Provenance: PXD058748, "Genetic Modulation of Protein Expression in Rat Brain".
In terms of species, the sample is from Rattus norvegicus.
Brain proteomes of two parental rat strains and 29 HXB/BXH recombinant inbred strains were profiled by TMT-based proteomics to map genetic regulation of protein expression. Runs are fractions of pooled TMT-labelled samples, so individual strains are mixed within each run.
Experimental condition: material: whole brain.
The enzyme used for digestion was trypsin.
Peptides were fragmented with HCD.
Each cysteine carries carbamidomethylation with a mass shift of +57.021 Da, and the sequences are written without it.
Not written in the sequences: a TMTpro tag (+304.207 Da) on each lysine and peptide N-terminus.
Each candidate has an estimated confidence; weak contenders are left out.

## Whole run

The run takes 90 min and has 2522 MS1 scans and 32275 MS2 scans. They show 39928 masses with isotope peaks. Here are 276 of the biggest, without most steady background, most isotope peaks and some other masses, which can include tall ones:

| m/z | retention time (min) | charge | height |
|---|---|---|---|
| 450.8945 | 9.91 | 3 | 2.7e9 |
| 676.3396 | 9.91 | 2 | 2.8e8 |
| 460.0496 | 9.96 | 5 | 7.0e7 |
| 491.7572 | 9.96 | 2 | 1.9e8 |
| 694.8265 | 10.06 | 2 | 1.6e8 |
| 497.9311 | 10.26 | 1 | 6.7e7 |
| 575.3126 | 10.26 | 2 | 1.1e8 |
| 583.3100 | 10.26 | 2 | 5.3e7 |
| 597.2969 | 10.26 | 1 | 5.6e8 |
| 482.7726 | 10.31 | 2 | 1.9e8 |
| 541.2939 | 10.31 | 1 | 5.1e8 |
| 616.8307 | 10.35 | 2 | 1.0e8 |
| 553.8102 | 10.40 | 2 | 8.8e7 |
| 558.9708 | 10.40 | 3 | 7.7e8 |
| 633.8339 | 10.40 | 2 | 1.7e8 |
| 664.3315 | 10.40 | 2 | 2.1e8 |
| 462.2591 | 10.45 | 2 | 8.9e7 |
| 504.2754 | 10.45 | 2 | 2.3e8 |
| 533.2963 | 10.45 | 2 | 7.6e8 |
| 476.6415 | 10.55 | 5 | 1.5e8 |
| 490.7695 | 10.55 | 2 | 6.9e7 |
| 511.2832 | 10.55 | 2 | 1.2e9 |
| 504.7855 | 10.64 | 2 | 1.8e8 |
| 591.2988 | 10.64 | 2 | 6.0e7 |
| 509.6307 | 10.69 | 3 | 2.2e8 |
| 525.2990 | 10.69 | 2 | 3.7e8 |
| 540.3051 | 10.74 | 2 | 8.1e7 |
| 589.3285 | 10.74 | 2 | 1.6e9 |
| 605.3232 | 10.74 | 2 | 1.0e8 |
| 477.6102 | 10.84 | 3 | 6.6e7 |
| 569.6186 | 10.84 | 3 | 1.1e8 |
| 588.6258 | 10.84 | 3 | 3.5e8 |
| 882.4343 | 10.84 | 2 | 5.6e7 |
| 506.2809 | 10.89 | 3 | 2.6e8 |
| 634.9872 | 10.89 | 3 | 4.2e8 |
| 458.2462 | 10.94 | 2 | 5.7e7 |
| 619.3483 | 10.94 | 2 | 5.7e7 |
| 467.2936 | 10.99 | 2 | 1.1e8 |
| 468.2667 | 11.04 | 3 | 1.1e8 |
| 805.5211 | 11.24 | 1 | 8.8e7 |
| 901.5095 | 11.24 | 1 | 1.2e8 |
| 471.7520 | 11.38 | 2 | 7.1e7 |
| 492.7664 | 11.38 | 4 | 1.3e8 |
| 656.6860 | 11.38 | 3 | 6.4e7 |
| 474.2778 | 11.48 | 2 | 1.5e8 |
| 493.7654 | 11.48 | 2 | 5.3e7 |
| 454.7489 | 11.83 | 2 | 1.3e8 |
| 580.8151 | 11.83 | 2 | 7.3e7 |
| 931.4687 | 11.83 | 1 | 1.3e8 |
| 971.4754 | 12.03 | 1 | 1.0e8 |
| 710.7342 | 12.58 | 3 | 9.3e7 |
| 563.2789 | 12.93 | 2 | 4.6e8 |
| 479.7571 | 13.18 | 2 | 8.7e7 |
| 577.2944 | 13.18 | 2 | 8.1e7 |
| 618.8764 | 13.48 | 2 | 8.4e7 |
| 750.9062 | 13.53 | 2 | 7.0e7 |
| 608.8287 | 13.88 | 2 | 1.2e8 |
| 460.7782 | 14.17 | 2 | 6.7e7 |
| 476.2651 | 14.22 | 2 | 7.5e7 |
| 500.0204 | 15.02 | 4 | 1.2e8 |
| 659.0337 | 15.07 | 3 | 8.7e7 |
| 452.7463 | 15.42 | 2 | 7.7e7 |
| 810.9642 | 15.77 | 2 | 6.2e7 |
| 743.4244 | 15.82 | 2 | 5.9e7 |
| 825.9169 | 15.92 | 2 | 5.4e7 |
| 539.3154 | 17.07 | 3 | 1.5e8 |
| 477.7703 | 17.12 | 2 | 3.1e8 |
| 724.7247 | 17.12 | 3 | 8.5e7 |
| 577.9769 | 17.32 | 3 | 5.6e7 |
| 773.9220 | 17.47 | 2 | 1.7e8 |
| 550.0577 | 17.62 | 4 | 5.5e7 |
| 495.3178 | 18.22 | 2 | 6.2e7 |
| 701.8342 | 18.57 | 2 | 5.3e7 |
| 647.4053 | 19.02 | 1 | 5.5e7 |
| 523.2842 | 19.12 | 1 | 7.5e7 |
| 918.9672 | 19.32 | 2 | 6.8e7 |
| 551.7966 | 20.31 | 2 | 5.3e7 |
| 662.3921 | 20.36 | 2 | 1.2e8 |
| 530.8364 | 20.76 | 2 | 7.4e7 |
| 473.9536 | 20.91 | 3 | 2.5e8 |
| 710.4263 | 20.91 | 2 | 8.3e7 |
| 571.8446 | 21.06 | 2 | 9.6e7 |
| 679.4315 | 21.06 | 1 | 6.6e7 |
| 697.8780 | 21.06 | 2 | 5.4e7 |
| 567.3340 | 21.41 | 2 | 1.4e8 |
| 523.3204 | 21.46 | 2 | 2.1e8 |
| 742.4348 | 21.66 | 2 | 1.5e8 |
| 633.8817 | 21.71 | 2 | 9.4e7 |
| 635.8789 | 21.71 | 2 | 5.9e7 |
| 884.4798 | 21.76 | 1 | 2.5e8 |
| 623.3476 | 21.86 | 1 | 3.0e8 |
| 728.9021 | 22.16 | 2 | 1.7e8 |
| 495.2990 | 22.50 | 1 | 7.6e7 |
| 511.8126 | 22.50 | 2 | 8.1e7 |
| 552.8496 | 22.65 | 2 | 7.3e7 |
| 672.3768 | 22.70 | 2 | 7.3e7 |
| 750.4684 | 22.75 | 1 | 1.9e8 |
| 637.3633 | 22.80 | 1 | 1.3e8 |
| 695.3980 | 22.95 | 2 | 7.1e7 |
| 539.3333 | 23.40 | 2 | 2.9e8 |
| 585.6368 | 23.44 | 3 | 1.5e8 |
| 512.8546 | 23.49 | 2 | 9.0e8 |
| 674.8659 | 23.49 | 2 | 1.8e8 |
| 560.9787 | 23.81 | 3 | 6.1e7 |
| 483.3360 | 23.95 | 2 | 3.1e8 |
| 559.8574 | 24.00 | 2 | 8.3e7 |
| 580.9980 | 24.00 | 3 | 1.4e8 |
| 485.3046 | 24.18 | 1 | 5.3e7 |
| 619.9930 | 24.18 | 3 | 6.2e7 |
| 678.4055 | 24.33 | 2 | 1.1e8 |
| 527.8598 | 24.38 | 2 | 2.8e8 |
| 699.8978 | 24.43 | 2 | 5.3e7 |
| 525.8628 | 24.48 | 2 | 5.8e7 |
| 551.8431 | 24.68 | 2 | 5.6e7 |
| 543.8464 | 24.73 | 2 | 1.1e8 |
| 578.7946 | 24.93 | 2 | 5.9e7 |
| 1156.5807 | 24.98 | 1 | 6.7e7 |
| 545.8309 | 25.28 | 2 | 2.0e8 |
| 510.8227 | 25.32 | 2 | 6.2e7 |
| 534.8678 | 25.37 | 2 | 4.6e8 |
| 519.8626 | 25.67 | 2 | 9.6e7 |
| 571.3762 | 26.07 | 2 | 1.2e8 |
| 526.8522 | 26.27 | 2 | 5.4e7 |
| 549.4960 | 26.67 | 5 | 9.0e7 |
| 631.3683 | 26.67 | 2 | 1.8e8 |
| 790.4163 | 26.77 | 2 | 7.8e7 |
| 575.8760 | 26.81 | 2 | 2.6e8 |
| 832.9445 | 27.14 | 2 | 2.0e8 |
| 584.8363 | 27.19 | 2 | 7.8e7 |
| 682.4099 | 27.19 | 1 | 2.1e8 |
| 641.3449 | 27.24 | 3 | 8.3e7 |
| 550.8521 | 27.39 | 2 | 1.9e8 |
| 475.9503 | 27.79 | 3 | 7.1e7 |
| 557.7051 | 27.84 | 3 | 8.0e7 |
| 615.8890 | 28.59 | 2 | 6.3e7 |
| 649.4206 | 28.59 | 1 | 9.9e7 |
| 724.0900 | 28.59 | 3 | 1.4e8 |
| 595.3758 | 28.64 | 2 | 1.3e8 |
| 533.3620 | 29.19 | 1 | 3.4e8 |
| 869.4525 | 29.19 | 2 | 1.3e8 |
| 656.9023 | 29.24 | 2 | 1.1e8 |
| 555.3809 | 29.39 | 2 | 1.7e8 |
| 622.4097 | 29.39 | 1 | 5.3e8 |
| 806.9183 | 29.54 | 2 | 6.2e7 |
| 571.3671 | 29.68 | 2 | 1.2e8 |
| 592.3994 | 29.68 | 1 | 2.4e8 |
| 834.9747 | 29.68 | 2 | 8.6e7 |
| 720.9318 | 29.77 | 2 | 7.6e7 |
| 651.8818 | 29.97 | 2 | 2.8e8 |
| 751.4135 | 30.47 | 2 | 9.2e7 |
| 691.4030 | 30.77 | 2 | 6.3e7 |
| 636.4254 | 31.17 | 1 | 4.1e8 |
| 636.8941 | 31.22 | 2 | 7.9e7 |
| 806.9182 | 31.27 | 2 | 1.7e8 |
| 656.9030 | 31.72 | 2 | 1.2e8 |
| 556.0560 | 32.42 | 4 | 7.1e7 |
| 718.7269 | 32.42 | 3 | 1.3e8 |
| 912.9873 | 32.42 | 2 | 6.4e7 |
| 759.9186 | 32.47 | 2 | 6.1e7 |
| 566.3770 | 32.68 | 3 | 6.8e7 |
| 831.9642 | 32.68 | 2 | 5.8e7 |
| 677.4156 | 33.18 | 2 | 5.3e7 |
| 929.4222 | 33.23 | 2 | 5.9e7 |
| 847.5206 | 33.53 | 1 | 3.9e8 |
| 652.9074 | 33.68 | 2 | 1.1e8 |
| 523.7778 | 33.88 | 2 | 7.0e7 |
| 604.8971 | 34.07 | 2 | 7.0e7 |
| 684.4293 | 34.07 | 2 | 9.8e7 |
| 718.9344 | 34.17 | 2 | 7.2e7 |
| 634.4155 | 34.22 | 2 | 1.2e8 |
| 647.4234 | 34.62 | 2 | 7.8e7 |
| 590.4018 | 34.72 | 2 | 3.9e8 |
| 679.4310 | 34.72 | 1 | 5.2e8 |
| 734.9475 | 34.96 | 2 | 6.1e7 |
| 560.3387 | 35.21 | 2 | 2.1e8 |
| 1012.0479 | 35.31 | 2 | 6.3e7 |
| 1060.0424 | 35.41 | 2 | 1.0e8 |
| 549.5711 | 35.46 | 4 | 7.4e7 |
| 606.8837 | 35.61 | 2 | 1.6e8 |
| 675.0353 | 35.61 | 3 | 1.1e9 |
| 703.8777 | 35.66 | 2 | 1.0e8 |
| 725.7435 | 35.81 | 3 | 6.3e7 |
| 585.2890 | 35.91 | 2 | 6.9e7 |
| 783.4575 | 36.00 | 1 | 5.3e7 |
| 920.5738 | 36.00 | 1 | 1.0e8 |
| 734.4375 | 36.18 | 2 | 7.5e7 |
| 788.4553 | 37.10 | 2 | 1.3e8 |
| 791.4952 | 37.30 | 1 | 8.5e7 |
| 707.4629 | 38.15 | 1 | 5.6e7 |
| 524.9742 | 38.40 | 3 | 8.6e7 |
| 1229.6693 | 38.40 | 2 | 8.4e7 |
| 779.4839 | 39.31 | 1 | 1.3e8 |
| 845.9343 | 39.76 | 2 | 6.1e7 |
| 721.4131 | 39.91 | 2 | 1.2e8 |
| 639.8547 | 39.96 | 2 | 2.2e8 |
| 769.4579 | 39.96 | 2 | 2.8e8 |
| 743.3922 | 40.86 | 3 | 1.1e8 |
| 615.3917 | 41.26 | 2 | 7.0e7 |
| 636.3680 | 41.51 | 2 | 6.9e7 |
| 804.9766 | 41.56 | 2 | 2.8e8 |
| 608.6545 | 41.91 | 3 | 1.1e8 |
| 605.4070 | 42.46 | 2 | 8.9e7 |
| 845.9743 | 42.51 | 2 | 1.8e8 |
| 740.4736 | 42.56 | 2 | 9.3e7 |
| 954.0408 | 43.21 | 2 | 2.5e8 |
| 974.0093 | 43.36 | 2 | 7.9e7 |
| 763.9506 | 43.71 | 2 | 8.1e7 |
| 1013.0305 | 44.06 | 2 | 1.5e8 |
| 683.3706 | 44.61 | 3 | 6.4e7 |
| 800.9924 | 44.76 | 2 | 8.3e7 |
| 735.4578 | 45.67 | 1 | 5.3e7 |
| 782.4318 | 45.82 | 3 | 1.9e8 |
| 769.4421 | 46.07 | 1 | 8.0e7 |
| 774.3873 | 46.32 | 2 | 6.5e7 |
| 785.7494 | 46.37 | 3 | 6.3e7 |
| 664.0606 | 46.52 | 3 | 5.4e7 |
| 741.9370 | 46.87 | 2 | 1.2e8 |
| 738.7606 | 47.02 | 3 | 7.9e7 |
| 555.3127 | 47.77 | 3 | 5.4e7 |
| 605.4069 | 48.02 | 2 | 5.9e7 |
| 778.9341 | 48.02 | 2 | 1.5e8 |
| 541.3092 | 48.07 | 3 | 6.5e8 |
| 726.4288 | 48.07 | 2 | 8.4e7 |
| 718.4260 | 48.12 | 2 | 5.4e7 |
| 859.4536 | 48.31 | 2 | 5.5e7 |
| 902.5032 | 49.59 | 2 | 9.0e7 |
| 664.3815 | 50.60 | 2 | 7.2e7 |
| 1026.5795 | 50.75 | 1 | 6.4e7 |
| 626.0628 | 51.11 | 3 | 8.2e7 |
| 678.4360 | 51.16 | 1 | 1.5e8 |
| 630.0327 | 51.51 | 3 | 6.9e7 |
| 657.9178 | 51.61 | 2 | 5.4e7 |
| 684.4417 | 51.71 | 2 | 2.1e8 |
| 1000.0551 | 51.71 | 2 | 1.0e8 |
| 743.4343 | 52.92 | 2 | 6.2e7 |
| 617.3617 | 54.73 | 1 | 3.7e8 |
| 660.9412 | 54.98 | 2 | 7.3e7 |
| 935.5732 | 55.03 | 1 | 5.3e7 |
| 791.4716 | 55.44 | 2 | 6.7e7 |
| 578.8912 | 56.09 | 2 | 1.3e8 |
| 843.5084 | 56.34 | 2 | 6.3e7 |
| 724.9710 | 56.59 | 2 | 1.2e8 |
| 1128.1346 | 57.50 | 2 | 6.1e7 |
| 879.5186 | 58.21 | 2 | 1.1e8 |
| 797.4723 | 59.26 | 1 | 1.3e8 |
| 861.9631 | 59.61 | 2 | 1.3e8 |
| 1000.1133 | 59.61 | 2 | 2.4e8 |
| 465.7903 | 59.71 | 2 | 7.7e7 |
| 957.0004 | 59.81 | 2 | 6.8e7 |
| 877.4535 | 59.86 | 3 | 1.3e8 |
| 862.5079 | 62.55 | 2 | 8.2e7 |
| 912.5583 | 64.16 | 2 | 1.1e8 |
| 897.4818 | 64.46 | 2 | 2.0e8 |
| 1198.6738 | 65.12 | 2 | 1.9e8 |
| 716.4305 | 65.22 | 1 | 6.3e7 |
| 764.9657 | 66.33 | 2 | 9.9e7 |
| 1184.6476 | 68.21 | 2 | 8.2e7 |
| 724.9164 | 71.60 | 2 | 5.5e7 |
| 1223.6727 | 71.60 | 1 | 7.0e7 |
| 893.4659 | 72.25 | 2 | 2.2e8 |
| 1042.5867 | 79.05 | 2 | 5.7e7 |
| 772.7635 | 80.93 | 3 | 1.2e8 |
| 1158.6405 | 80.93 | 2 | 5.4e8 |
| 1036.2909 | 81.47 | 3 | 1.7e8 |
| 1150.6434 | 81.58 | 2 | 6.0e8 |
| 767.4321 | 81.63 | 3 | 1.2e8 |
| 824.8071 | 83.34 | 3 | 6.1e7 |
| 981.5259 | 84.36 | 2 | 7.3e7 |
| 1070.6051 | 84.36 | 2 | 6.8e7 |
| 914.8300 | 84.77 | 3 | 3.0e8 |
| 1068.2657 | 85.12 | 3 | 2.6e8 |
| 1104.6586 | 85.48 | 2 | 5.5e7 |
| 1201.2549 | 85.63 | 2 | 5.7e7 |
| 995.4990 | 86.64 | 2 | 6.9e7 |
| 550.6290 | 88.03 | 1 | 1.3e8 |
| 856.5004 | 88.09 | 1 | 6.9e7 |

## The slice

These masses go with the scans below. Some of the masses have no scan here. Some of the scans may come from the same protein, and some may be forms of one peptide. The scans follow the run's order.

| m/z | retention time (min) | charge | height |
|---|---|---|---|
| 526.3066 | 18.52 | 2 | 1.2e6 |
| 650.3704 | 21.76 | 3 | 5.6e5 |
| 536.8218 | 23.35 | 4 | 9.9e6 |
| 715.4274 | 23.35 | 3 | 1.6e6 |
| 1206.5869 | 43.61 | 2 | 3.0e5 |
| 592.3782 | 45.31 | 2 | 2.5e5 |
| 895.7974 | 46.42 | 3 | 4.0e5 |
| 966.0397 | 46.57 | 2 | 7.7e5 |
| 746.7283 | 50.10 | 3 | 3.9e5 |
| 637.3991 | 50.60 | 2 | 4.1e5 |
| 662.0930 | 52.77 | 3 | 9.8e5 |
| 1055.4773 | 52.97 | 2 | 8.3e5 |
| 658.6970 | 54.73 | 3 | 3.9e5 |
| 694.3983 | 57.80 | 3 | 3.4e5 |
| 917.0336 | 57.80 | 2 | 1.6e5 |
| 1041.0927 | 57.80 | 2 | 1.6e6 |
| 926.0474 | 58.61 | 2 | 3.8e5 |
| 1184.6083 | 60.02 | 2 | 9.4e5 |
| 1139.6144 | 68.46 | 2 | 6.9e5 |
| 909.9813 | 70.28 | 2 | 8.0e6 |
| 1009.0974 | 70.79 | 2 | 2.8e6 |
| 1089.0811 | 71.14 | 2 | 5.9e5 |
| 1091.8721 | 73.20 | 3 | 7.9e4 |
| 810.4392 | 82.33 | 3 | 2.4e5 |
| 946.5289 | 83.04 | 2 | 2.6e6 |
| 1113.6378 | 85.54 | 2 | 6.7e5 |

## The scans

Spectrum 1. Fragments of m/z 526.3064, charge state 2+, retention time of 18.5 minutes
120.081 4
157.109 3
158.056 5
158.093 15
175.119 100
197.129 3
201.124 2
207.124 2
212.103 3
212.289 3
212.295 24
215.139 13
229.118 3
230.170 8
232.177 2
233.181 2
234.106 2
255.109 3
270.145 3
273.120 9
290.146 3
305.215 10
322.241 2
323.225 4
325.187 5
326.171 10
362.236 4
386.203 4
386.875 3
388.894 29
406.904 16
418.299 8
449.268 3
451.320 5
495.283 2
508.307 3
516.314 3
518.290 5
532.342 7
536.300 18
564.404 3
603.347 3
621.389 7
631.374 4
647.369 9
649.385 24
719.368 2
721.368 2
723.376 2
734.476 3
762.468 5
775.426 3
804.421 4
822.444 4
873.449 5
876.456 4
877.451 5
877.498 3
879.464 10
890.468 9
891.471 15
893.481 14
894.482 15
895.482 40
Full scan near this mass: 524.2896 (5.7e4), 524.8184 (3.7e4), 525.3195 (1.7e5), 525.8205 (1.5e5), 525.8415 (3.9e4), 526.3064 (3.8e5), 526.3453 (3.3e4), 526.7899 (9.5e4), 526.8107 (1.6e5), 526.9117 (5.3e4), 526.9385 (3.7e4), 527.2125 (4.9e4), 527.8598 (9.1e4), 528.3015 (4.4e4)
Fragment assignments:
175.119,y1 +R
290.146,y2 +D
516.314,y4 +IL
603.347,y5 +S
362.236,b1 +G
449.268,b2 +S
536.300,b3 +S
649.385,b4 +I
762.468,b5 +L
877.498,b6 +D
157.109,y1-H2O
158.093,y1-NH3
273.120,y2-NH3
386.203,y3-NH3
518.290,b3-H2O
631.374,b4-H2O
508.307,a3
621.389,a4
734.476,a5
305.215,cleaved tag
Candidate sequences: {"GSSILDR": 0.60, "GSSLLDR": 0.35}
Leucine and isoleucine cannot be told apart here.

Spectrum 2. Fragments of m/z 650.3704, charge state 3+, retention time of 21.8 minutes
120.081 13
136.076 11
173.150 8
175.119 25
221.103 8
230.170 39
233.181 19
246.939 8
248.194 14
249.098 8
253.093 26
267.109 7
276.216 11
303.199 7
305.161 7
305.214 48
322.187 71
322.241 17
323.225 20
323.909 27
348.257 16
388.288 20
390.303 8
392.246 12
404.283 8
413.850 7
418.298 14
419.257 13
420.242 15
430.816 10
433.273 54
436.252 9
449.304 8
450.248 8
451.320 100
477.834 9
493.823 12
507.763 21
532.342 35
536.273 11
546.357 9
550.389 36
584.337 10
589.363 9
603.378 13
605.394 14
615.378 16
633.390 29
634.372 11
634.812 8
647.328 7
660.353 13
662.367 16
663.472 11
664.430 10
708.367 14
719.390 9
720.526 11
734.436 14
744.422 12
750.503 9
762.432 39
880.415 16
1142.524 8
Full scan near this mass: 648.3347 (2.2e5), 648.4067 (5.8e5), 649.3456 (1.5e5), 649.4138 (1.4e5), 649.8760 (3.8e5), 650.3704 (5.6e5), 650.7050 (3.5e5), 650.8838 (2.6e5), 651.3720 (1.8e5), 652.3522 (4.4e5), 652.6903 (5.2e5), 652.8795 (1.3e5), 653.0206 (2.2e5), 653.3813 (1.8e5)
Fragment assignments:
451.320,y1 +K
550.389,y2 +V
663.472,y3 +L
750.503,y4 +S
433.273,b1 +Q
532.342,b2 +V
633.390,b3 +T
762.432,b4 +E
450.248,b5++ +H
507.763,b6++ +D
536.273,b7++ +G
615.378,b3-H2O
744.422,b4-H2O
634.812,b9-H2O++
605.394,a3
734.436,a4
305.214,cleaved tag
Candidate sequences: {"QVTEHDGQSLVK": 0.99}

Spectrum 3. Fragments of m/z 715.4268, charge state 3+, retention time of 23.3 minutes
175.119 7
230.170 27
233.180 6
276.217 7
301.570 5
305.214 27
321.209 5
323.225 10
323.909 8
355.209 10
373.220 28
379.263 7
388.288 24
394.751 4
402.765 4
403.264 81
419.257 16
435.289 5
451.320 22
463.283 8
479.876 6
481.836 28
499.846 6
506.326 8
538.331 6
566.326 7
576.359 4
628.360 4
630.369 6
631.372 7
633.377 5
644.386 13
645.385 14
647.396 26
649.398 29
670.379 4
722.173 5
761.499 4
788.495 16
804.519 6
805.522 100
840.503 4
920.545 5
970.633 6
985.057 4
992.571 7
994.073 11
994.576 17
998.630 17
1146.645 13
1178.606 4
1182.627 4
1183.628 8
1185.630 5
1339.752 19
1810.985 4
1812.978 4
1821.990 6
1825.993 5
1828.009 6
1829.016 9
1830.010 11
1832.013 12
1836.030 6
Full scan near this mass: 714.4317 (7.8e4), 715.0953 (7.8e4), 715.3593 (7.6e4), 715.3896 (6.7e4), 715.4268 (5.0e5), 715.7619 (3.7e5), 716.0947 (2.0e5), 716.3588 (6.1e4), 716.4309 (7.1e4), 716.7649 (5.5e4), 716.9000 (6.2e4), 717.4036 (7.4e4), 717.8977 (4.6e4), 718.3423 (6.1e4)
Fragment assignments:
451.320,y1 +K
805.522,y4 +PTR
403.264,y4++
920.545,y5 +D
1146.645,y7 +PE
419.257,b1 +N
566.326,b2 +F
998.630,b3 +K
1339.752,b6 +PED
670.379,b6++
788.495,y4-NH3
394.751,y4-NH3++
538.331,a2
970.633,a3
355.209,PTR internal
305.214,cleaved tag
Candidate sequences: {"NFKPEDPTRK": 0.99}

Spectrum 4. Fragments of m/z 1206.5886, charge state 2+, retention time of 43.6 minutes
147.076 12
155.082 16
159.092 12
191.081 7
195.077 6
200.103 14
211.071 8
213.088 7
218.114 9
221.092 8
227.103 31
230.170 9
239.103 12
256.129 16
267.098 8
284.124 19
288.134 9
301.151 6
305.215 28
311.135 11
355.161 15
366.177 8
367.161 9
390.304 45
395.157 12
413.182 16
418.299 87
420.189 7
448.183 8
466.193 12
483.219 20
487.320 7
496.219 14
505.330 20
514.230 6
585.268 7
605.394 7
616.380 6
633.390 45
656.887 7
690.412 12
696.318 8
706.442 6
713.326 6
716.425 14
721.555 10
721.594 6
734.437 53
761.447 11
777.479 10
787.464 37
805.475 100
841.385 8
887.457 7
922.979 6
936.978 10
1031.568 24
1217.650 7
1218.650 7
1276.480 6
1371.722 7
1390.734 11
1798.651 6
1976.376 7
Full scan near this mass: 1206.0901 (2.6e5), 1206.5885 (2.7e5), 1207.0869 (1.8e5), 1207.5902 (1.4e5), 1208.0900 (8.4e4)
Fragment assignments:
147.076,y1 +Q
218.114,y2 +A
418.299,b1 +I
505.330,b2 +S
633.390,b3 +Q
734.437,b4 +T
805.475,b5 +A
1031.568,b7 +PE
1217.650,b8 +W
200.103,y2-H2O
301.151,y3-CH4SO
487.320,b2-H2O
716.425,b4-H2O
787.464,b5-H2O
1371.722,b10-H2O
390.304,a1
605.394,a3
706.442,a4
777.479,a5
227.103,PE internal
288.134,WT internal
413.182,PEW internal
514.230,PEWT internal
585.268,PEWTA internal
713.326,PEWTAQ internal
159.092,immonium W
305.215,cleaved tag
1218.650,b8 iso1
Candidate sequences: {"ISQTAPEWTAQAMEAQM(+15.99)AQ": 0.50, "ISQTAPEWTAQAM(+15.99)EAQMAQ": 0.40}
These differ only in where the modification sits.

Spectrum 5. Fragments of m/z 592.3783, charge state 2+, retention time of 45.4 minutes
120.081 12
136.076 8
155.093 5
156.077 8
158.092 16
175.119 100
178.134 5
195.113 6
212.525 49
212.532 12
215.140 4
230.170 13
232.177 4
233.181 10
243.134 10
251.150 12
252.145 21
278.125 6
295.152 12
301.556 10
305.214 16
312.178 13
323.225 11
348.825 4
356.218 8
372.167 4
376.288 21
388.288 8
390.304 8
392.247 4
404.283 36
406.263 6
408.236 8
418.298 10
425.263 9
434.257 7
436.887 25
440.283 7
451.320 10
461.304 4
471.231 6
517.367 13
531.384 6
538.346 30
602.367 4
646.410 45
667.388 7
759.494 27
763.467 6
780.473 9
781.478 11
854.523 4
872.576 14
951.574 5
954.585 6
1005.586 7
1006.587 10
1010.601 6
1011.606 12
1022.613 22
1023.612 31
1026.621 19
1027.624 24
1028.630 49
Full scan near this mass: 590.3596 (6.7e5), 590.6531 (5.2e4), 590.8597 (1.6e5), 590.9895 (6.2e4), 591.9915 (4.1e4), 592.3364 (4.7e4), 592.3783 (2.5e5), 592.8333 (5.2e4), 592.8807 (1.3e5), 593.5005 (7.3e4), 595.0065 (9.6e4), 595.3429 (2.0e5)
Fragment assignments:
175.119,y1 +R
312.178,y2 +H
425.263,y3 +L
538.346,y4 +I
667.388,y5 +E
780.473,y6 +L
404.283,b1 +V
517.367,b2 +L
646.410,b3 +E
759.494,b4 +I
872.576,b5 +L
158.092,y1-NH3
295.152,y2-NH3
408.236,y3-NH3
376.288,a1
356.218,LEI internal
305.214,cleaved tag
Candidate sequences: {"VLEILHR": 0.99}

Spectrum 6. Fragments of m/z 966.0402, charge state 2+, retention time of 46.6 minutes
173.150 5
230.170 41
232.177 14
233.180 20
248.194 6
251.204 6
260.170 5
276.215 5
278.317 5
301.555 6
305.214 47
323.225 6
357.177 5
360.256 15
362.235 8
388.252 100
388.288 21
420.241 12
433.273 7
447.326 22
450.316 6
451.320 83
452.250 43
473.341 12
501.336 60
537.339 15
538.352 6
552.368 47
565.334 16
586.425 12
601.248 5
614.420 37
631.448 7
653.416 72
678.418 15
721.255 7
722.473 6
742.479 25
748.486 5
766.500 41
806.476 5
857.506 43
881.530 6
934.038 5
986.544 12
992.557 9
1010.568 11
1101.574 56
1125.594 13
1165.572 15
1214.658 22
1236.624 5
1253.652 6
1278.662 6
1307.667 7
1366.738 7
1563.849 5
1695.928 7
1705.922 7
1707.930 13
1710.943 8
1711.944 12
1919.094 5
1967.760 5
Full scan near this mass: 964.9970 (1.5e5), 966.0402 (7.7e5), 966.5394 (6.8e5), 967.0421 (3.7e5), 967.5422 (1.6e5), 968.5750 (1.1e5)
Fragment assignments:
451.320,y1 +K
552.368,y2 +T
653.416,y3 +T
766.500,y4 +I
881.530,y5 +D
1010.568,y6 +E
1125.594,y7 +D
1253.652,y8 +Q
1366.738,y9 +L
452.250,b1 +M(+15.99)
565.334,b2 +I
678.418,b3 +L
806.476,b4 +Q
1165.572,b7 +DED
1278.662,b8 +I
748.486,y4-H2O
992.557,y6-H2O
1236.624,y8-NH3
501.336,b2-CH4SO
614.420,b3-CH4SO
742.479,b4-CH4SO
857.506,b5-CH4SO
986.544,b6-CH4SO
1101.574,b7-CH4SO
1214.658,b8-CH4SO
537.339,a2
934.038,precursor-CH4SO++
357.177,LQD internal
305.214,cleaved tag
Candidate sequences: {"M(+15.99)ILQDEDITTK": 0.99}

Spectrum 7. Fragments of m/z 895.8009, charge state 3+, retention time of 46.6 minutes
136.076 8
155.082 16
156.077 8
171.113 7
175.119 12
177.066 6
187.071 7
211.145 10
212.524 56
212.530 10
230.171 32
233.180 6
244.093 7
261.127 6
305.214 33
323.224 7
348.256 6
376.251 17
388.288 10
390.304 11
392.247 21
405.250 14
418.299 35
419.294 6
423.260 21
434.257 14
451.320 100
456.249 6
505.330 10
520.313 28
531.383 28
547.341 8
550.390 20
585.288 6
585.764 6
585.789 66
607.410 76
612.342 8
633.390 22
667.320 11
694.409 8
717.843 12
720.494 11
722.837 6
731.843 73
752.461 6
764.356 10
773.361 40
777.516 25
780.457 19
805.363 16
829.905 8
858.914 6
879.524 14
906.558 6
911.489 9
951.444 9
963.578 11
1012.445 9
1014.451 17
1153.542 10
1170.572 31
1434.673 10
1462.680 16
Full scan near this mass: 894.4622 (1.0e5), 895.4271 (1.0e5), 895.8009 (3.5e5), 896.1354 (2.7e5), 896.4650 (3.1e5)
Fragment assignments:
451.320,y1 +K
550.390,y2 +V
607.410,y3 +G
720.494,y4 +L
777.516,y5 +G
906.558,y6 +E
963.578,y7 +G
911.489,b5
456.249,b5++
1170.572,b8 +SGD
585.789,b8++
667.320,b9++ +Y
1462.680,b10 +E
731.843,b10++
805.363,b11++ +M(+15.99)
1153.542,b8-NH3
722.837,b10-H2O++
1434.673,a10
171.113,LG internal
187.071,GE internal
244.093,GEG internal
261.127,M(+15.99)L internal
136.076,immonium Y
305.214,cleaved tag
Candidate sequences: {"RTGYESGDYEM(+15.99)LGEGLGVK": 0.90}

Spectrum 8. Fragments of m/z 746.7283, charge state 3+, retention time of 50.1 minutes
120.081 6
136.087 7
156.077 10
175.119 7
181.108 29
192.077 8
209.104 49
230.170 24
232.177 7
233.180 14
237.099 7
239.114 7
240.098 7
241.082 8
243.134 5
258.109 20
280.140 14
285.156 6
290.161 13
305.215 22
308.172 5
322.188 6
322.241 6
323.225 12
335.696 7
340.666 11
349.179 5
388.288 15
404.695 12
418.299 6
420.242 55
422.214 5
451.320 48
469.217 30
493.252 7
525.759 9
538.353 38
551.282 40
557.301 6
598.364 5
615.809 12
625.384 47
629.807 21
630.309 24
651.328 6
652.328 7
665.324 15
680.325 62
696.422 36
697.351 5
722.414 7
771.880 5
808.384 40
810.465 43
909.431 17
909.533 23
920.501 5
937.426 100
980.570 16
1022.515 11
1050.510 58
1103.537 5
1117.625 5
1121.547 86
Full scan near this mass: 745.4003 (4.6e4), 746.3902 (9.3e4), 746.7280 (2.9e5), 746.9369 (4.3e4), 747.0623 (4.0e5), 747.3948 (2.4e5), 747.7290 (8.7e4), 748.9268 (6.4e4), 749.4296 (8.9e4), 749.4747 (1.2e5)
Fragment assignments:
451.320,y1 +K
538.353,y2 +S
625.384,y3 +S
696.422,y4 +A
810.465,y5 +N
909.533,y6 +V
980.570,y7 +A
1117.625,y8 +H
420.242,b1 +D
551.282,b2 +M
680.325,b3 +E
808.384,b4 +Q
937.426,b5 +E
1050.510,b6 +L
1121.547,b7 +A
629.807,b8++ +H
665.324,b9++ +A
771.880,b11++ +VN
1103.537,b7-H2O
652.328,a3
909.431,a5
1022.515,a6
181.108,AH-CO internal
209.104,AH internal
240.098,EQ-H2O internal
243.134,EL internal
258.109,EQ internal
280.140,AHA internal
285.156,AVN internal
308.172,HAV internal
322.188,LAH internal
422.214,HAVN internal
305.215,cleaved tag
630.309,b8++ iso1
Candidate sequences: {"DMEQELAHAVNASSK": 0.99}

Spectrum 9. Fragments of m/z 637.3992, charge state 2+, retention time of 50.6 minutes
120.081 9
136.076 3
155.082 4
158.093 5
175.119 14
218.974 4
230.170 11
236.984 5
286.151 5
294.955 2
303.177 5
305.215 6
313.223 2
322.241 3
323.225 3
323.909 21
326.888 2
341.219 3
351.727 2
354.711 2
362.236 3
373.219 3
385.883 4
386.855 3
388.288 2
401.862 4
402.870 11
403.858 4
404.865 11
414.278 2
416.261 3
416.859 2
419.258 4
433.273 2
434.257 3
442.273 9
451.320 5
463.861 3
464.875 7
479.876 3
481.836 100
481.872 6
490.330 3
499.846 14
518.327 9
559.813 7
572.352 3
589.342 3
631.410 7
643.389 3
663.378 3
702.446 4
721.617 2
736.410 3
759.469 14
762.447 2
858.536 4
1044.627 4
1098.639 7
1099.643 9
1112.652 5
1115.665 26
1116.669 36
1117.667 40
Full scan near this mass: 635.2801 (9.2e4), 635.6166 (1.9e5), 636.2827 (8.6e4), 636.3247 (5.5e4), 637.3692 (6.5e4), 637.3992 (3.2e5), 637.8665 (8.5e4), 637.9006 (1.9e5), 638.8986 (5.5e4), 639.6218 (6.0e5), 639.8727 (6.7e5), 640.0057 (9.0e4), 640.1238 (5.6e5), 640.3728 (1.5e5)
Fragment assignments:
175.119,y1 +R
303.177,y3 +GA
416.261,y4 +I
572.352,y6 +GV
643.389,y7 +A
362.236,b1 +G
419.258,b2 +G
518.327,b3 +V
631.410,b4 +L
702.446,b5 +A
759.469,b6 +G
858.536,b7 +V
158.093,y1-NH3
286.151,y3-NH3
490.330,a3
305.215,cleaved tag
Candidate sequences: {"GGVLAGVIGAR": 0.99}

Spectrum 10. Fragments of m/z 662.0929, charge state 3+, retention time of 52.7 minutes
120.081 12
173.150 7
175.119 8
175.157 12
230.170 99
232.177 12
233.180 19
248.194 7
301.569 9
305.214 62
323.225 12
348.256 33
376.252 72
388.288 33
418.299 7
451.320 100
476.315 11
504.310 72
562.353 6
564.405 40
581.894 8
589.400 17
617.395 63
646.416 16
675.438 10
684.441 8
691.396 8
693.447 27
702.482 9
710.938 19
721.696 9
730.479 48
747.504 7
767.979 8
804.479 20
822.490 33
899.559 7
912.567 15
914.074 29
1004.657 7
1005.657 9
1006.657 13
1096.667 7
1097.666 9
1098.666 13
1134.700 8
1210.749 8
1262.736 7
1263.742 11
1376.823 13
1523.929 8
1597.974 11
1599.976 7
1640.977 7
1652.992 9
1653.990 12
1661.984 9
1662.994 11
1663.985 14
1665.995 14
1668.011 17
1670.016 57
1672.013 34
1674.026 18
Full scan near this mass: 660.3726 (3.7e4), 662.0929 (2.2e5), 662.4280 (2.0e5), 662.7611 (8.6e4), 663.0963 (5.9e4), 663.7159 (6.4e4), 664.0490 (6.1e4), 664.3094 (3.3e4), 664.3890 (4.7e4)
Fragment assignments:
451.320,y1 +K
564.405,y2 +L
693.447,y3 +E
822.490,y4 +E
684.441,y6++ +LK
376.252,b1 +A
504.310,b2 +Q
617.395,b3 +L
730.479,b4 +L
581.894,b5++ +K
646.416,b6++ +E
710.938,b7++ +E
675.438,y3-H2O
804.479,y4-H2O
348.256,a1
476.315,a2
589.400,a3
702.482,a4
562.353,KE internal
691.396,KEE internal
305.214,cleaved tag
Candidate sequences: {"AQLLKEELK": 0.99}

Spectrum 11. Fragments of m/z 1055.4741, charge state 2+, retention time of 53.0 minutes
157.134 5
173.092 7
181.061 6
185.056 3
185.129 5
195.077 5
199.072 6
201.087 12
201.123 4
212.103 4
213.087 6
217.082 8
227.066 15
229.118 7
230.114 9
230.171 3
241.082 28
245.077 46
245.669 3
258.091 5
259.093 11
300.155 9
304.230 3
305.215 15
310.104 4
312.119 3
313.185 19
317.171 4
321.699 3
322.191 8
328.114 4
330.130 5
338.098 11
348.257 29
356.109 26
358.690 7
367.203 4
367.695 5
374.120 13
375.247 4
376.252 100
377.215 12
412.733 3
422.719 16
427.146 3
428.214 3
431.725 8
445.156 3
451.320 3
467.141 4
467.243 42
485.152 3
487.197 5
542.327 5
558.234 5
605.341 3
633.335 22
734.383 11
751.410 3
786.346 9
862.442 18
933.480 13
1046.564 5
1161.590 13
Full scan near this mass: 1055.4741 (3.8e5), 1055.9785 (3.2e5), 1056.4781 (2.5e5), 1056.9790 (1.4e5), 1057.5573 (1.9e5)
Fragment assignments:
376.252,b1 +A
633.335,b3 +PC
734.383,b4 +T
862.442,b5 +Q
933.480,b6 +A
1046.564,b7 +L
1161.590,b8 +D
245.077,y2-H2O
374.120,y3-H2O
348.257,a1
605.341,a3
300.155,ALD internal
312.119,AEE-H2O internal
313.185,QAL internal
330.130,AEE internal
428.214,QALD internal
445.156,AEED internal
487.197,PCTQ internal
558.234,PCTQA internal
305.215,cleaved tag
Candidate sequences: {"APCTQALDLAEEDEED": 0.90}

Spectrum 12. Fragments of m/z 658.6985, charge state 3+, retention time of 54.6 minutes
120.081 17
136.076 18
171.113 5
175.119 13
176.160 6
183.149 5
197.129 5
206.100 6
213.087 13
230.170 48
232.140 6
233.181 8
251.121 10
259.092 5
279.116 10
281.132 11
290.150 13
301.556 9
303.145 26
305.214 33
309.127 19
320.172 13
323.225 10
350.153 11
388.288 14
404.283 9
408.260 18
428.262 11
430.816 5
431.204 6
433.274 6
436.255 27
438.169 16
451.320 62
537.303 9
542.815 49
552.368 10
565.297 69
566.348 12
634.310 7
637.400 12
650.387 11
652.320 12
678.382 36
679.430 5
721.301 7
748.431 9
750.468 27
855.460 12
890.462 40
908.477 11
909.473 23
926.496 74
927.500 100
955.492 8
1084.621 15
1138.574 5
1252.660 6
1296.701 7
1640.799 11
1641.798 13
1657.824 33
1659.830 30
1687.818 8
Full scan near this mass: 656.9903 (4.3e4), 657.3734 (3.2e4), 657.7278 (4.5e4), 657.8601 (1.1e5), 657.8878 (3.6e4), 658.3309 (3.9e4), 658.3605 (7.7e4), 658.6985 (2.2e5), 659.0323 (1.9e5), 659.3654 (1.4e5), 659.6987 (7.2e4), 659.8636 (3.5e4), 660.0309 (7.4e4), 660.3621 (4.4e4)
Fragment assignments:
451.320,y1 +K
637.400,y2 +W
1084.621,y5 +YRQ
542.815,y5++
1296.701,y7 +PD
436.255,b1 +M
565.297,b2 +E
678.382,b3 +L
890.462,b5 +PD
748.431,y3-NH3
408.260,a1
537.303,a2
650.387,a3
634.310,YRQW internal
136.076,immonium Y
305.214,cleaved tag
Candidate sequences: {"MELPDYRQWK": 0.99}

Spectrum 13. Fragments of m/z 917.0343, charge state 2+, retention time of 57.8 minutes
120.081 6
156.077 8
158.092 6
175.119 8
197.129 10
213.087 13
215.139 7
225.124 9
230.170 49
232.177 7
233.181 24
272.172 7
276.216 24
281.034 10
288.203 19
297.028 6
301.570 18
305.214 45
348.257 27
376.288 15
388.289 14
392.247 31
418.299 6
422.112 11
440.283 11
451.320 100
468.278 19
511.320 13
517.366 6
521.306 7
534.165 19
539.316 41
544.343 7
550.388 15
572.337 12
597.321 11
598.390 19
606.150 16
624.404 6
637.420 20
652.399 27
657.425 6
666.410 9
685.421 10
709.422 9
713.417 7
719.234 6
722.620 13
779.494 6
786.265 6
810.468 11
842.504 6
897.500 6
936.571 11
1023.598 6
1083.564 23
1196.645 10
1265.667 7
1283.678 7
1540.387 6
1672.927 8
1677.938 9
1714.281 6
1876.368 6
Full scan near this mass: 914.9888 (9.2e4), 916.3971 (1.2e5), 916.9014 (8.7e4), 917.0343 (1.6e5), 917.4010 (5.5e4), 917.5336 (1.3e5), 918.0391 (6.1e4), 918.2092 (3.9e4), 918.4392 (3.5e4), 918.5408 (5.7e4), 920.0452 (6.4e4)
Fragment assignments:
451.320,y1 +K
550.388,y2 +V
637.420,y3 +S
936.571,y6 +GEL
1023.598,y7 +S
392.247,b1 +S
539.316,b2 +F
652.399,b3 +L
709.422,b4 +G
810.468,b5 +T
897.500,b6 +S
1083.564,b8 +GE
1196.645,b9 +L
1283.678,b10 +S
521.306,b2-H2O
1265.667,b10-H2O
511.320,a2
624.404,a3
120.081,immonium F
305.214,cleaved tag
Candidate sequences: {"SFLGTSGELSVK": 0.99}

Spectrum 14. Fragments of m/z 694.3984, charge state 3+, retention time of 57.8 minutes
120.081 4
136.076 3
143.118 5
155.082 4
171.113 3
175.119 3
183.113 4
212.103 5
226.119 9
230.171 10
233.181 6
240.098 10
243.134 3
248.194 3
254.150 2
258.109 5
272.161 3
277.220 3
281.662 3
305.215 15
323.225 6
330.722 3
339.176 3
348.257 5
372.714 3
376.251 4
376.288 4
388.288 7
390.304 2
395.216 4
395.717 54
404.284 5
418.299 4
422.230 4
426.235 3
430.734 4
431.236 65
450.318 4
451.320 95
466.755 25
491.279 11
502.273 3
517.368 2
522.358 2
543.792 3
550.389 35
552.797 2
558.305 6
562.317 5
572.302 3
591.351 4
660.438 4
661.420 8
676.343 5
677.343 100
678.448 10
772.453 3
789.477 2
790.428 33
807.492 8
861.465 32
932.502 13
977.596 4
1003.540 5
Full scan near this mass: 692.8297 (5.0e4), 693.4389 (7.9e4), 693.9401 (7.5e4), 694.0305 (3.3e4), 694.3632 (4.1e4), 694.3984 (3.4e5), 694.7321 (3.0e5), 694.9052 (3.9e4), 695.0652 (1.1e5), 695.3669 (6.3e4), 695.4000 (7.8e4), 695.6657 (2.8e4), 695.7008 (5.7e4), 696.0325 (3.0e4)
Fragment assignments:
451.320,y1 +K
550.389,y2 +V
678.448,y3 +Q
807.492,y4 +E
977.596,y6 +GL
376.251,b1 +A
491.279,b2 +D
562.317,b3 +A
677.343,b4 +D
790.428,b5 +L
861.465,b6 +A
932.502,b7 +A
1003.540,b8 +A
660.438,y3-H2O
661.420,y3-NH3
789.477,y4-H2O
348.257,a1
143.118,GL-CO internal
171.113,GL internal
240.098,EQ-H2O internal
243.134,LE internal
254.150,TGL-H2O internal
258.109,EQ internal
272.161,TGL internal
305.215,cleaved tag
Candidate sequences: {"ADADLAAATGLEQVK": 0.99}

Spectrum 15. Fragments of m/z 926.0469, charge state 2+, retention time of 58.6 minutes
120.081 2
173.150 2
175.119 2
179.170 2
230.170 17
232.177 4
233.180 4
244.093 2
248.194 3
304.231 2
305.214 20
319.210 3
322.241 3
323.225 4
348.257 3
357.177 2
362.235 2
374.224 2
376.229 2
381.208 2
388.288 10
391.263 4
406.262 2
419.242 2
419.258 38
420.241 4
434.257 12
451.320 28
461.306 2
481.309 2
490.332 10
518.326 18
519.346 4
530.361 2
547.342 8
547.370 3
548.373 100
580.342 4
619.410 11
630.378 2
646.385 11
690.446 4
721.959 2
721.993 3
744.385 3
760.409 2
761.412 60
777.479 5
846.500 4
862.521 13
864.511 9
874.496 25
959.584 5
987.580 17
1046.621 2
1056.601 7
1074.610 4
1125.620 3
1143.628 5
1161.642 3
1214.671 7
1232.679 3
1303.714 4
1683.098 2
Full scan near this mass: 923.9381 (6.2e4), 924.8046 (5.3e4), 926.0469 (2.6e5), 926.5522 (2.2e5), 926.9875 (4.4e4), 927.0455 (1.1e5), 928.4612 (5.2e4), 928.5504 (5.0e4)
Fragment assignments:
451.320,y1 +K
548.373,y2 +P
619.410,y3 +A
690.446,y4 +A
777.479,y5 +S
864.511,y6 +S
419.258,b1 +N
518.326,b2 +V
646.385,b3 +Q
761.412,b4 +D
874.496,b5 +L
987.580,b6 +L
1074.610,b7 +S
1161.642,b8 +S
1232.679,b9 +A
1303.714,b10 +A
530.361,y2-H2O
846.500,y6-H2O
959.584,y7-H2O
744.385,b4-NH3
1056.601,b7-H2O
1143.628,b8-H2O
1214.671,b9-H2O
391.263,a1
490.332,a2
1046.621,a7
244.093,QD internal
357.177,QDL internal
305.214,cleaved tag
Candidate sequences: {"NVQDLLSSAAPK": 0.99}

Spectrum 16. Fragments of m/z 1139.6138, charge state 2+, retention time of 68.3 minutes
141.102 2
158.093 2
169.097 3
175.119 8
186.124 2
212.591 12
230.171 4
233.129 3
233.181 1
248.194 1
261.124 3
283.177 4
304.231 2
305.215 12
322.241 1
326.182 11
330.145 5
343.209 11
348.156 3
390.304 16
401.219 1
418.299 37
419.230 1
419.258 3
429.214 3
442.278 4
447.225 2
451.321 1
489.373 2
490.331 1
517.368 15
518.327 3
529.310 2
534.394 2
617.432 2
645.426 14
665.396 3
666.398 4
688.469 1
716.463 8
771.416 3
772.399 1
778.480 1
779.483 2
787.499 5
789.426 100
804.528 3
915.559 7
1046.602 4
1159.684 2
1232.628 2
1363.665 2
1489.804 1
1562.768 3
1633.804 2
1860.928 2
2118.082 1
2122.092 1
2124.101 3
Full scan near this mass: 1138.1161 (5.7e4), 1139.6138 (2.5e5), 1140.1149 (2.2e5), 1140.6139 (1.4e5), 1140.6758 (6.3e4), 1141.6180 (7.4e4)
Fragment assignments:
175.119,y1 +R
343.209,y3 +PA
442.278,y4 +V
529.310,y5 +S
789.426,y7 +PY
1232.628,y11
1363.665,y12 +M
1562.768,y14 +AQ
1633.804,y15 +A
1860.928,y17 +VQ
418.299,b1 +L
517.368,b2 +V
645.426,b3 +Q
716.463,b4 +A
787.499,b5 +A
915.559,b6 +Q
1046.602,b7 +M
1159.684,b8 +L
1489.804,b11 +QSD
158.093,y1-NH3
326.182,y3-NH3
771.416,y7-H2O
772.399,y7-NH3
390.304,a1
489.373,a2
617.432,a3
688.469,a4
141.102,PA-CO internal
169.097,PA internal
233.129,PY-CO internal
261.124,PY internal
330.145,PYS-H2O internal
348.156,PYS internal
447.225,PYSV internal
305.215,cleaved tag
Candidate sequences: {"LVQAAQMLQSDPYSVPAR": 0.99}

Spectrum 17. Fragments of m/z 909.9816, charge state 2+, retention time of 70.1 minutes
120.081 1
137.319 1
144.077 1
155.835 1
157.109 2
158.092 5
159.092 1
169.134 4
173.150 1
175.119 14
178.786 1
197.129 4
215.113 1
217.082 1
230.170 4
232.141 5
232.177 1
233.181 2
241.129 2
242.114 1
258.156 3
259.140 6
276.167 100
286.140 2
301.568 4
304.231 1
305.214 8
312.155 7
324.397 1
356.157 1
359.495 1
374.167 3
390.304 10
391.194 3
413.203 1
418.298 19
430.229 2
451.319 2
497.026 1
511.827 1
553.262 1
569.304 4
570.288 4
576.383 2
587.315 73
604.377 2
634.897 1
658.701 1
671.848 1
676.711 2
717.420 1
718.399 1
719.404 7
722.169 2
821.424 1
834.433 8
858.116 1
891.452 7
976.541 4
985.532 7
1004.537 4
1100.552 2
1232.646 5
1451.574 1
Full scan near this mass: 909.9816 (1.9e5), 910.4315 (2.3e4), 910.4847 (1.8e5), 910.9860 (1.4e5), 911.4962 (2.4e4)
Fragment assignments:
175.119,y1 +R
276.167,y2 +T
391.194,y3 +D
587.315,y5 +PV
985.532,y9
1100.552,y10 +D
418.298,b1 +L
604.377,b2 +W
719.404,b3 +D
834.433,b4 +D
891.452,b5 +G
1004.537,b6 +I
1232.646,b8 +ID
157.109,y1-H2O
158.092,y1-NH3
258.156,y2-H2O
259.140,y2-NH3
374.167,y3-NH3
569.304,y5-H2O
570.288,y5-NH3
390.304,a1
576.383,a2
976.541,a6
169.134,PV-CO internal
197.129,PV internal
217.082,DT internal
286.140,DGI internal
312.155,DPV internal
413.203,PVDT internal
159.092,immonium W
305.214,cleaved tag
Candidate sequences: {"LWDDGIIDPVDTR": 0.99}

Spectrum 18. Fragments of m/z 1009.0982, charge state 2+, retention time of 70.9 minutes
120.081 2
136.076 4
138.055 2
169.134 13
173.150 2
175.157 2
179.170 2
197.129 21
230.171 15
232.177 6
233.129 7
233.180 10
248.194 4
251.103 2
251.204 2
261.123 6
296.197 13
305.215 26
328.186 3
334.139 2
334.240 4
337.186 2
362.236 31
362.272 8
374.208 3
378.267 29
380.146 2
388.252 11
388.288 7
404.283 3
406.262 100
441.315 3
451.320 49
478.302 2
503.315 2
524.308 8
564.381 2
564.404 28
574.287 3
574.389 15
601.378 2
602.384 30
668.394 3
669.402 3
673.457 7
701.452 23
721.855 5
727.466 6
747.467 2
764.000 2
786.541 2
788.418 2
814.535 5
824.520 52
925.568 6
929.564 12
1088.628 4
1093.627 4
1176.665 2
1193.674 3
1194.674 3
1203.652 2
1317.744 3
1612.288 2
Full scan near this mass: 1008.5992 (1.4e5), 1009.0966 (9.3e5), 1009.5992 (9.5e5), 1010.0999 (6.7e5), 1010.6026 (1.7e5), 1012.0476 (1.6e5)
Fragment assignments:
451.320,y1 +K
564.404,y2 +L
727.466,y3 +Y
824.520,y4 +P
925.568,y5 +T
1088.628,y6 +Y
1203.652,y7 +D
406.262,b1 +T
503.315,b2 +P
602.384,b3 +V
701.452,b4 +V
814.535,b5 +I
929.564,b6 +D
1193.674,b8 +YT
378.267,a1
574.389,a3
673.457,a4
786.541,a5
169.134,PV-CO internal
197.129,PV internal
233.129,PY-CO internal
261.123,PY internal
296.197,PVV internal
328.186,VID internal
374.208,PYL internal
380.146,DYT internal
524.308,PVVID internal
136.076,immonium Y
305.215,cleaved tag
1194.674,b8 iso1
Candidate sequences: {"TPVVIDYTPYLK": 0.99}

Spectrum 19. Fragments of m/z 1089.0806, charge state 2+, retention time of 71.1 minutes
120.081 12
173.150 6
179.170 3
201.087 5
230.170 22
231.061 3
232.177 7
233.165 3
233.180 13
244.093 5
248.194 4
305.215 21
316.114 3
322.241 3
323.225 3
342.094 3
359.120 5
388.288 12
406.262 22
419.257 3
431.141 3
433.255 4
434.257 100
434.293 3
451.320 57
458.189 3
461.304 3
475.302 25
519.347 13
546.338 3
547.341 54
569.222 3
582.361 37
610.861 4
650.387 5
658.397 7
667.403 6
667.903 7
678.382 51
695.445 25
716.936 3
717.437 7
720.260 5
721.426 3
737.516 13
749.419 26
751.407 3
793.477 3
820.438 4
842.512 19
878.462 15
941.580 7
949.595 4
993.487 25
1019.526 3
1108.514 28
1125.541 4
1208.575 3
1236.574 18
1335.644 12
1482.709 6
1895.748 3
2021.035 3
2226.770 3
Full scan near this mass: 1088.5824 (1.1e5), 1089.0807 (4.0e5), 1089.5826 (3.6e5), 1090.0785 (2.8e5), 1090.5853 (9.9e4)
Fragment assignments:
451.320,y1 +K
582.361,y2 +M
695.445,y3 +L
842.512,y4 +F
941.580,y5 +V
434.257,b1 +E
547.341,b2 +I
678.382,b3 +M
749.419,b4 +A
878.462,b5 +E
993.487,b6 +D
1108.514,b7 +D
1236.574,b8 +Q
1335.644,b9 +V
1482.709,b10 +F
434.293,y1-NH3
406.262,a1
519.347,a2
650.387,a3
721.426,a4
1208.575,a8
201.087,AE internal
231.061,DD internal
244.093,DQ internal
316.114,AED internal
359.120,DDQ internal
431.141,AEDD internal
458.189,DDQV internal
120.081,immonium F
305.215,cleaved tag
Candidate sequences: {"EIMAEDDQVFLMK": 0.99}

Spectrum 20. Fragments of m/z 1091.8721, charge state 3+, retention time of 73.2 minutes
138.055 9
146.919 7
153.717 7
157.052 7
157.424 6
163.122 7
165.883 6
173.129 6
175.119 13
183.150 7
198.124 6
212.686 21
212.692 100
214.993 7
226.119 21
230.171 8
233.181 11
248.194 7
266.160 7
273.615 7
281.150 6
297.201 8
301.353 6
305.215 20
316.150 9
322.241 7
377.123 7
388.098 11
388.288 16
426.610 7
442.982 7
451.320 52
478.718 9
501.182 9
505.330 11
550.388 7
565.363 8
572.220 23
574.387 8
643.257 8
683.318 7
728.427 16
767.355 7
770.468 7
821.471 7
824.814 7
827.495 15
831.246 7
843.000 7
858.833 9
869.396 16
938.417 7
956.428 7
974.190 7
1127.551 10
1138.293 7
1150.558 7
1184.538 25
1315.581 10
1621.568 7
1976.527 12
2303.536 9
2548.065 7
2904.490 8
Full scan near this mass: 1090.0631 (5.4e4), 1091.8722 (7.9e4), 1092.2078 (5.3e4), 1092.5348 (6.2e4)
Fragment assignments:
451.320,y1 +K
565.363,y2 +N
728.427,y3 +Y
827.495,y4 +V
683.318,b3 +MCS
869.396,b4 +W
956.428,b5 +S
1184.538,b7 +LD
1315.581,b8 +M
938.417,b5-H2O
316.150,SLD internal
305.215,cleaved tag
Candidate sequences: {"MCSWSLDMLSTPQESM(+15.99)ELVYNK": 0.85}

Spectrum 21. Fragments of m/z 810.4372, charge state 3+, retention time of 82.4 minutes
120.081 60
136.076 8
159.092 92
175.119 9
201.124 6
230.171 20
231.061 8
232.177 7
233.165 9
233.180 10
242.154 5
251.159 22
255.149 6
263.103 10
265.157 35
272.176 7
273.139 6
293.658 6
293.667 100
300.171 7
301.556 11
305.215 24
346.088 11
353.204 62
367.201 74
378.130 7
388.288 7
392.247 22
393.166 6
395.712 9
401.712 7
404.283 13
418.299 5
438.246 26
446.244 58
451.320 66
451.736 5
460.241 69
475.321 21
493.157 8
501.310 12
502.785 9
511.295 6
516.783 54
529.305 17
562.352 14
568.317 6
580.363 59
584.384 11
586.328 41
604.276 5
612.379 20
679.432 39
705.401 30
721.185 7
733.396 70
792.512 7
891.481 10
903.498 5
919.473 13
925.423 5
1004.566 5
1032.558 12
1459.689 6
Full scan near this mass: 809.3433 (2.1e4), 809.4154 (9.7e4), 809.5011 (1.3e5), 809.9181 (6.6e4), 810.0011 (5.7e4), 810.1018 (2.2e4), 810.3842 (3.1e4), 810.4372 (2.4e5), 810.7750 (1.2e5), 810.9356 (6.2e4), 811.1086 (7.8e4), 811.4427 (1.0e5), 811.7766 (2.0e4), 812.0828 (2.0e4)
Fragment assignments:
451.320,y1 +K
580.363,y2 +E
679.432,y3 +V
792.512,y4 +I
392.247,b1 +S
529.305,b2 +H
265.157,b2++
586.328,b3 +G
293.667,b3++
733.396,b4 +F
367.201,b4++
919.473,b5 +W
460.241,b5++
1032.558,b6 +L
516.783,b6++
562.352,y2-H2O
1004.566,y6-H2O
502.785,y6-H2O++
511.295,b2-H2O
568.317,b3-H2O
501.310,a2
705.401,a4
891.481,a5
231.061,DD internal
263.103,FD internal
272.176,WL-CO internal
300.171,WL internal
346.088,DDD internal
378.130,FDD internal
493.157,FDDD internal
120.081,immonium F
159.092,immonium W
305.215,cleaved tag
Candidate sequences: {"SHGFWLLFDDDIVEK": 0.99}

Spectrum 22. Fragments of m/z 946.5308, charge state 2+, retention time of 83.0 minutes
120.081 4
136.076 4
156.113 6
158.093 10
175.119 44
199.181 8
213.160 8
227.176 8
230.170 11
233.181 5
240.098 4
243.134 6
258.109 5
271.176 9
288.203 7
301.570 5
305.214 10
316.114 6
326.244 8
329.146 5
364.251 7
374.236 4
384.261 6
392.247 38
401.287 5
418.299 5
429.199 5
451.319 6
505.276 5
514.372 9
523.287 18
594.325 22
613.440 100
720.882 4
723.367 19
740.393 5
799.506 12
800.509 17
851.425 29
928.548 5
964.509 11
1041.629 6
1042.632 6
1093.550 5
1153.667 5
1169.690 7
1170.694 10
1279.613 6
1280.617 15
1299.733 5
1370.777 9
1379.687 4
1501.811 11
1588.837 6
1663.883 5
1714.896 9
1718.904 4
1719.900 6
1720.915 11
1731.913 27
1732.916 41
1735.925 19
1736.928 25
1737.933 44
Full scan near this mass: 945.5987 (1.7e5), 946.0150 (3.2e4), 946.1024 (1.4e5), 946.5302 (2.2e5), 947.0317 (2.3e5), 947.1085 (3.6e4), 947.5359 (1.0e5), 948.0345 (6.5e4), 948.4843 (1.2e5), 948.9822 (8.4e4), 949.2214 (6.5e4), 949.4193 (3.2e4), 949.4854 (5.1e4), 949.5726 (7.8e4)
Fragment assignments:
175.119,y1 +R
288.203,y2 +L
401.287,y3 +L
514.372,y4 +I
613.440,y5 +V
799.506,y7 +AD
928.548,y8 +E
1041.629,y9 +I
1169.690,y10 +Q
392.247,b1 +S
523.287,b2 +M
594.325,b3 +A
723.367,b4 +E
851.425,b5 +Q
964.509,b6 +I
1093.550,b7 +E
1279.613,b9 +AD
158.093,y1-NH3
271.176,y2-NH3
384.261,y3-NH3
505.276,b2-H2O
364.251,a1
199.181,IL-CO internal
213.160,VI internal
227.176,IL internal
240.098,EQ-H2O internal
243.134,IE internal
258.109,EQ internal
316.114,EAD internal
326.244,VIL internal
329.146,AEQ internal
429.199,IEAD internal
305.214,cleaved tag
1042.632,y9 iso1
Candidate sequences: {"SMAEQIEADVILLR": 0.99}

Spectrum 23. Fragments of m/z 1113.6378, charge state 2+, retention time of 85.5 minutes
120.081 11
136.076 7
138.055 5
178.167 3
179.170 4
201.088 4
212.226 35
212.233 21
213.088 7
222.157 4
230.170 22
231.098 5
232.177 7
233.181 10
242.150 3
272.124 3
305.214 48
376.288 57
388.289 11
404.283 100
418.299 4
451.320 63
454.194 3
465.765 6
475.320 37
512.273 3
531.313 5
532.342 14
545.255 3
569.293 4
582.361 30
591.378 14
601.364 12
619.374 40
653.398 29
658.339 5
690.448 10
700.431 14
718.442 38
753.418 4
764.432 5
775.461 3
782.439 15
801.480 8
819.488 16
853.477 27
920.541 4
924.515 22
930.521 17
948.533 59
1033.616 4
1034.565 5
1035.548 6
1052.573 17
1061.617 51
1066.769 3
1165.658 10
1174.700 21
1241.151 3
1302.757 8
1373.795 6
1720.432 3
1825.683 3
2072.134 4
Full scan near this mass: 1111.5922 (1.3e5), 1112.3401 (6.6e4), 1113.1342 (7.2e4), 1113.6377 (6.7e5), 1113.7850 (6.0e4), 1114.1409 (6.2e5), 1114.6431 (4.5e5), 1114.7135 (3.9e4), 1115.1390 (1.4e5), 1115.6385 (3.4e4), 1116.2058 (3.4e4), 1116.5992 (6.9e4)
Fragment assignments:
451.320,y1 +K
582.361,y2 +M
653.398,y3 +A
782.439,y4 +E
853.477,y5 +A
924.515,y6 +A
1052.573,y7 +Q
1165.658,y8 +I
404.283,b1 +V
475.320,b2 +A
532.342,b3 +G
619.374,b4 +S
718.442,b5 +V
819.488,b6 +T
948.533,b7 +E
1061.617,b8 +L
1174.700,b9 +I
1302.757,b10 +Q
1373.795,b11 +A
764.432,y4-H2O
1034.565,y7-H2O
1035.548,y7-NH3
601.364,b4-H2O
700.431,b5-H2O
801.480,b6-H2O
930.521,b7-H2O
376.288,a1
591.378,a4
690.448,a5
920.541,a7
1033.616,a8
201.088,AE internal
213.088,TE-H2O internal
231.098,TE internal
242.150,IQ internal
272.124,AAE internal
305.214,cleaved tag
Candidate sequences: {"VAGSVTELIQAAEAMK": 0.99}

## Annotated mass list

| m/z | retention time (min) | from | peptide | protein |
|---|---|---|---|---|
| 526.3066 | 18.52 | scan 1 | GSSILDR (I or L uncertain) | Cops4 |
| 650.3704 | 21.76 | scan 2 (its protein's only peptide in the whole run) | QVTEHDGQSLVK | Itprid2 (rests on one peptide) |
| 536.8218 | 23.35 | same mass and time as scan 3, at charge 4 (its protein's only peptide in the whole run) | NFKPEDPTRK | Dnm3 (rests on one peptide) |
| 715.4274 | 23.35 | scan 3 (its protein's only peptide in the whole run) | NFKPEDPTRK | Dnm3 (rests on one peptide) |
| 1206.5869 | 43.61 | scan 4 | ISQTAPEWTAQAMEAQM(+15.99)AQ (site uncertain) | Cops4 |
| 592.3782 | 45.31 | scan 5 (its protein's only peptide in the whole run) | VLEILHR | Herc4 (rests on one peptide) |
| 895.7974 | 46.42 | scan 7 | RTGYESGDYEM(+15.99)LGEGLGVK | Dctn2 |
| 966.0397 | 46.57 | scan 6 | M(+15.99)ILQDEDITTK | Plxna4 |
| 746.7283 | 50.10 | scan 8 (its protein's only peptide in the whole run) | DMEQELAHAVNASSK | Dgkd (rests on one peptide) |
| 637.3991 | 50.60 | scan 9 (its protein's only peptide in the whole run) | GGVLAGVIGAR | Adcy3 (rests on one peptide) |
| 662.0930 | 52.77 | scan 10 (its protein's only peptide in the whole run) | AQLLKEELK | Ptgds (rests on one peptide) |
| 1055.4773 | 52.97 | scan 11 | APCTQALDLAEEDEED | Metaxin (A6J6C9) |
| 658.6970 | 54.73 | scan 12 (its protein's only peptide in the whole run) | MELPDYRQWK | Ndufb3 (rests on one peptide) |
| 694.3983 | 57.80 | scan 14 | ADADLAAATGLEQVK | Custos |
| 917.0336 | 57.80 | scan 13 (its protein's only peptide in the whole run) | SFLGTSGELSVK | Peak1 (rests on one peptide) |
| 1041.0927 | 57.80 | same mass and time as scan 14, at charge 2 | ADADLAAATGLEQVK | Custos |
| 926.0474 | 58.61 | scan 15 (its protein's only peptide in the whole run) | NVQDLLSSAAPK | Enpp5 (rests on one peptide) |
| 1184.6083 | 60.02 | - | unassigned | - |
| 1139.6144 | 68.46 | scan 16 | LVQAAQMLQSDPYSVPAR | Vcl |
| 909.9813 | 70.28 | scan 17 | LWDDGIIDPVDTR | Mccc2 |
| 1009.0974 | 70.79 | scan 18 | TPVVIDYTPYLK | Rundc3a |
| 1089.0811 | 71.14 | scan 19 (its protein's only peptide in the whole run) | EIMAEDDQVFLMK | Dync1li1 (rests on one peptide) |
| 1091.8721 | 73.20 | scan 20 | MCSWSLDMLSTPQESM(+15.99)ELVYNK | Dync1i1 |
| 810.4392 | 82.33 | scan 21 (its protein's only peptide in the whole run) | SHGFWLLFDDDIVEK | Usp46 (rests on one peptide) |
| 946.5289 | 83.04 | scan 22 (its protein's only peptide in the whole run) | SMAEQIEADVILLR | Gtpbp1 (rests on one peptide) |
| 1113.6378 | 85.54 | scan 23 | VAGSVTELIQAAEAMK | Tln1 |

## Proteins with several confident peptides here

- Scans 1 and 4: 2 peptides of COP9 signalosome complex subunit 4 (Cops4, Q68FS2). These scans cover residues 296-302 and 388-406 of its 406 residues.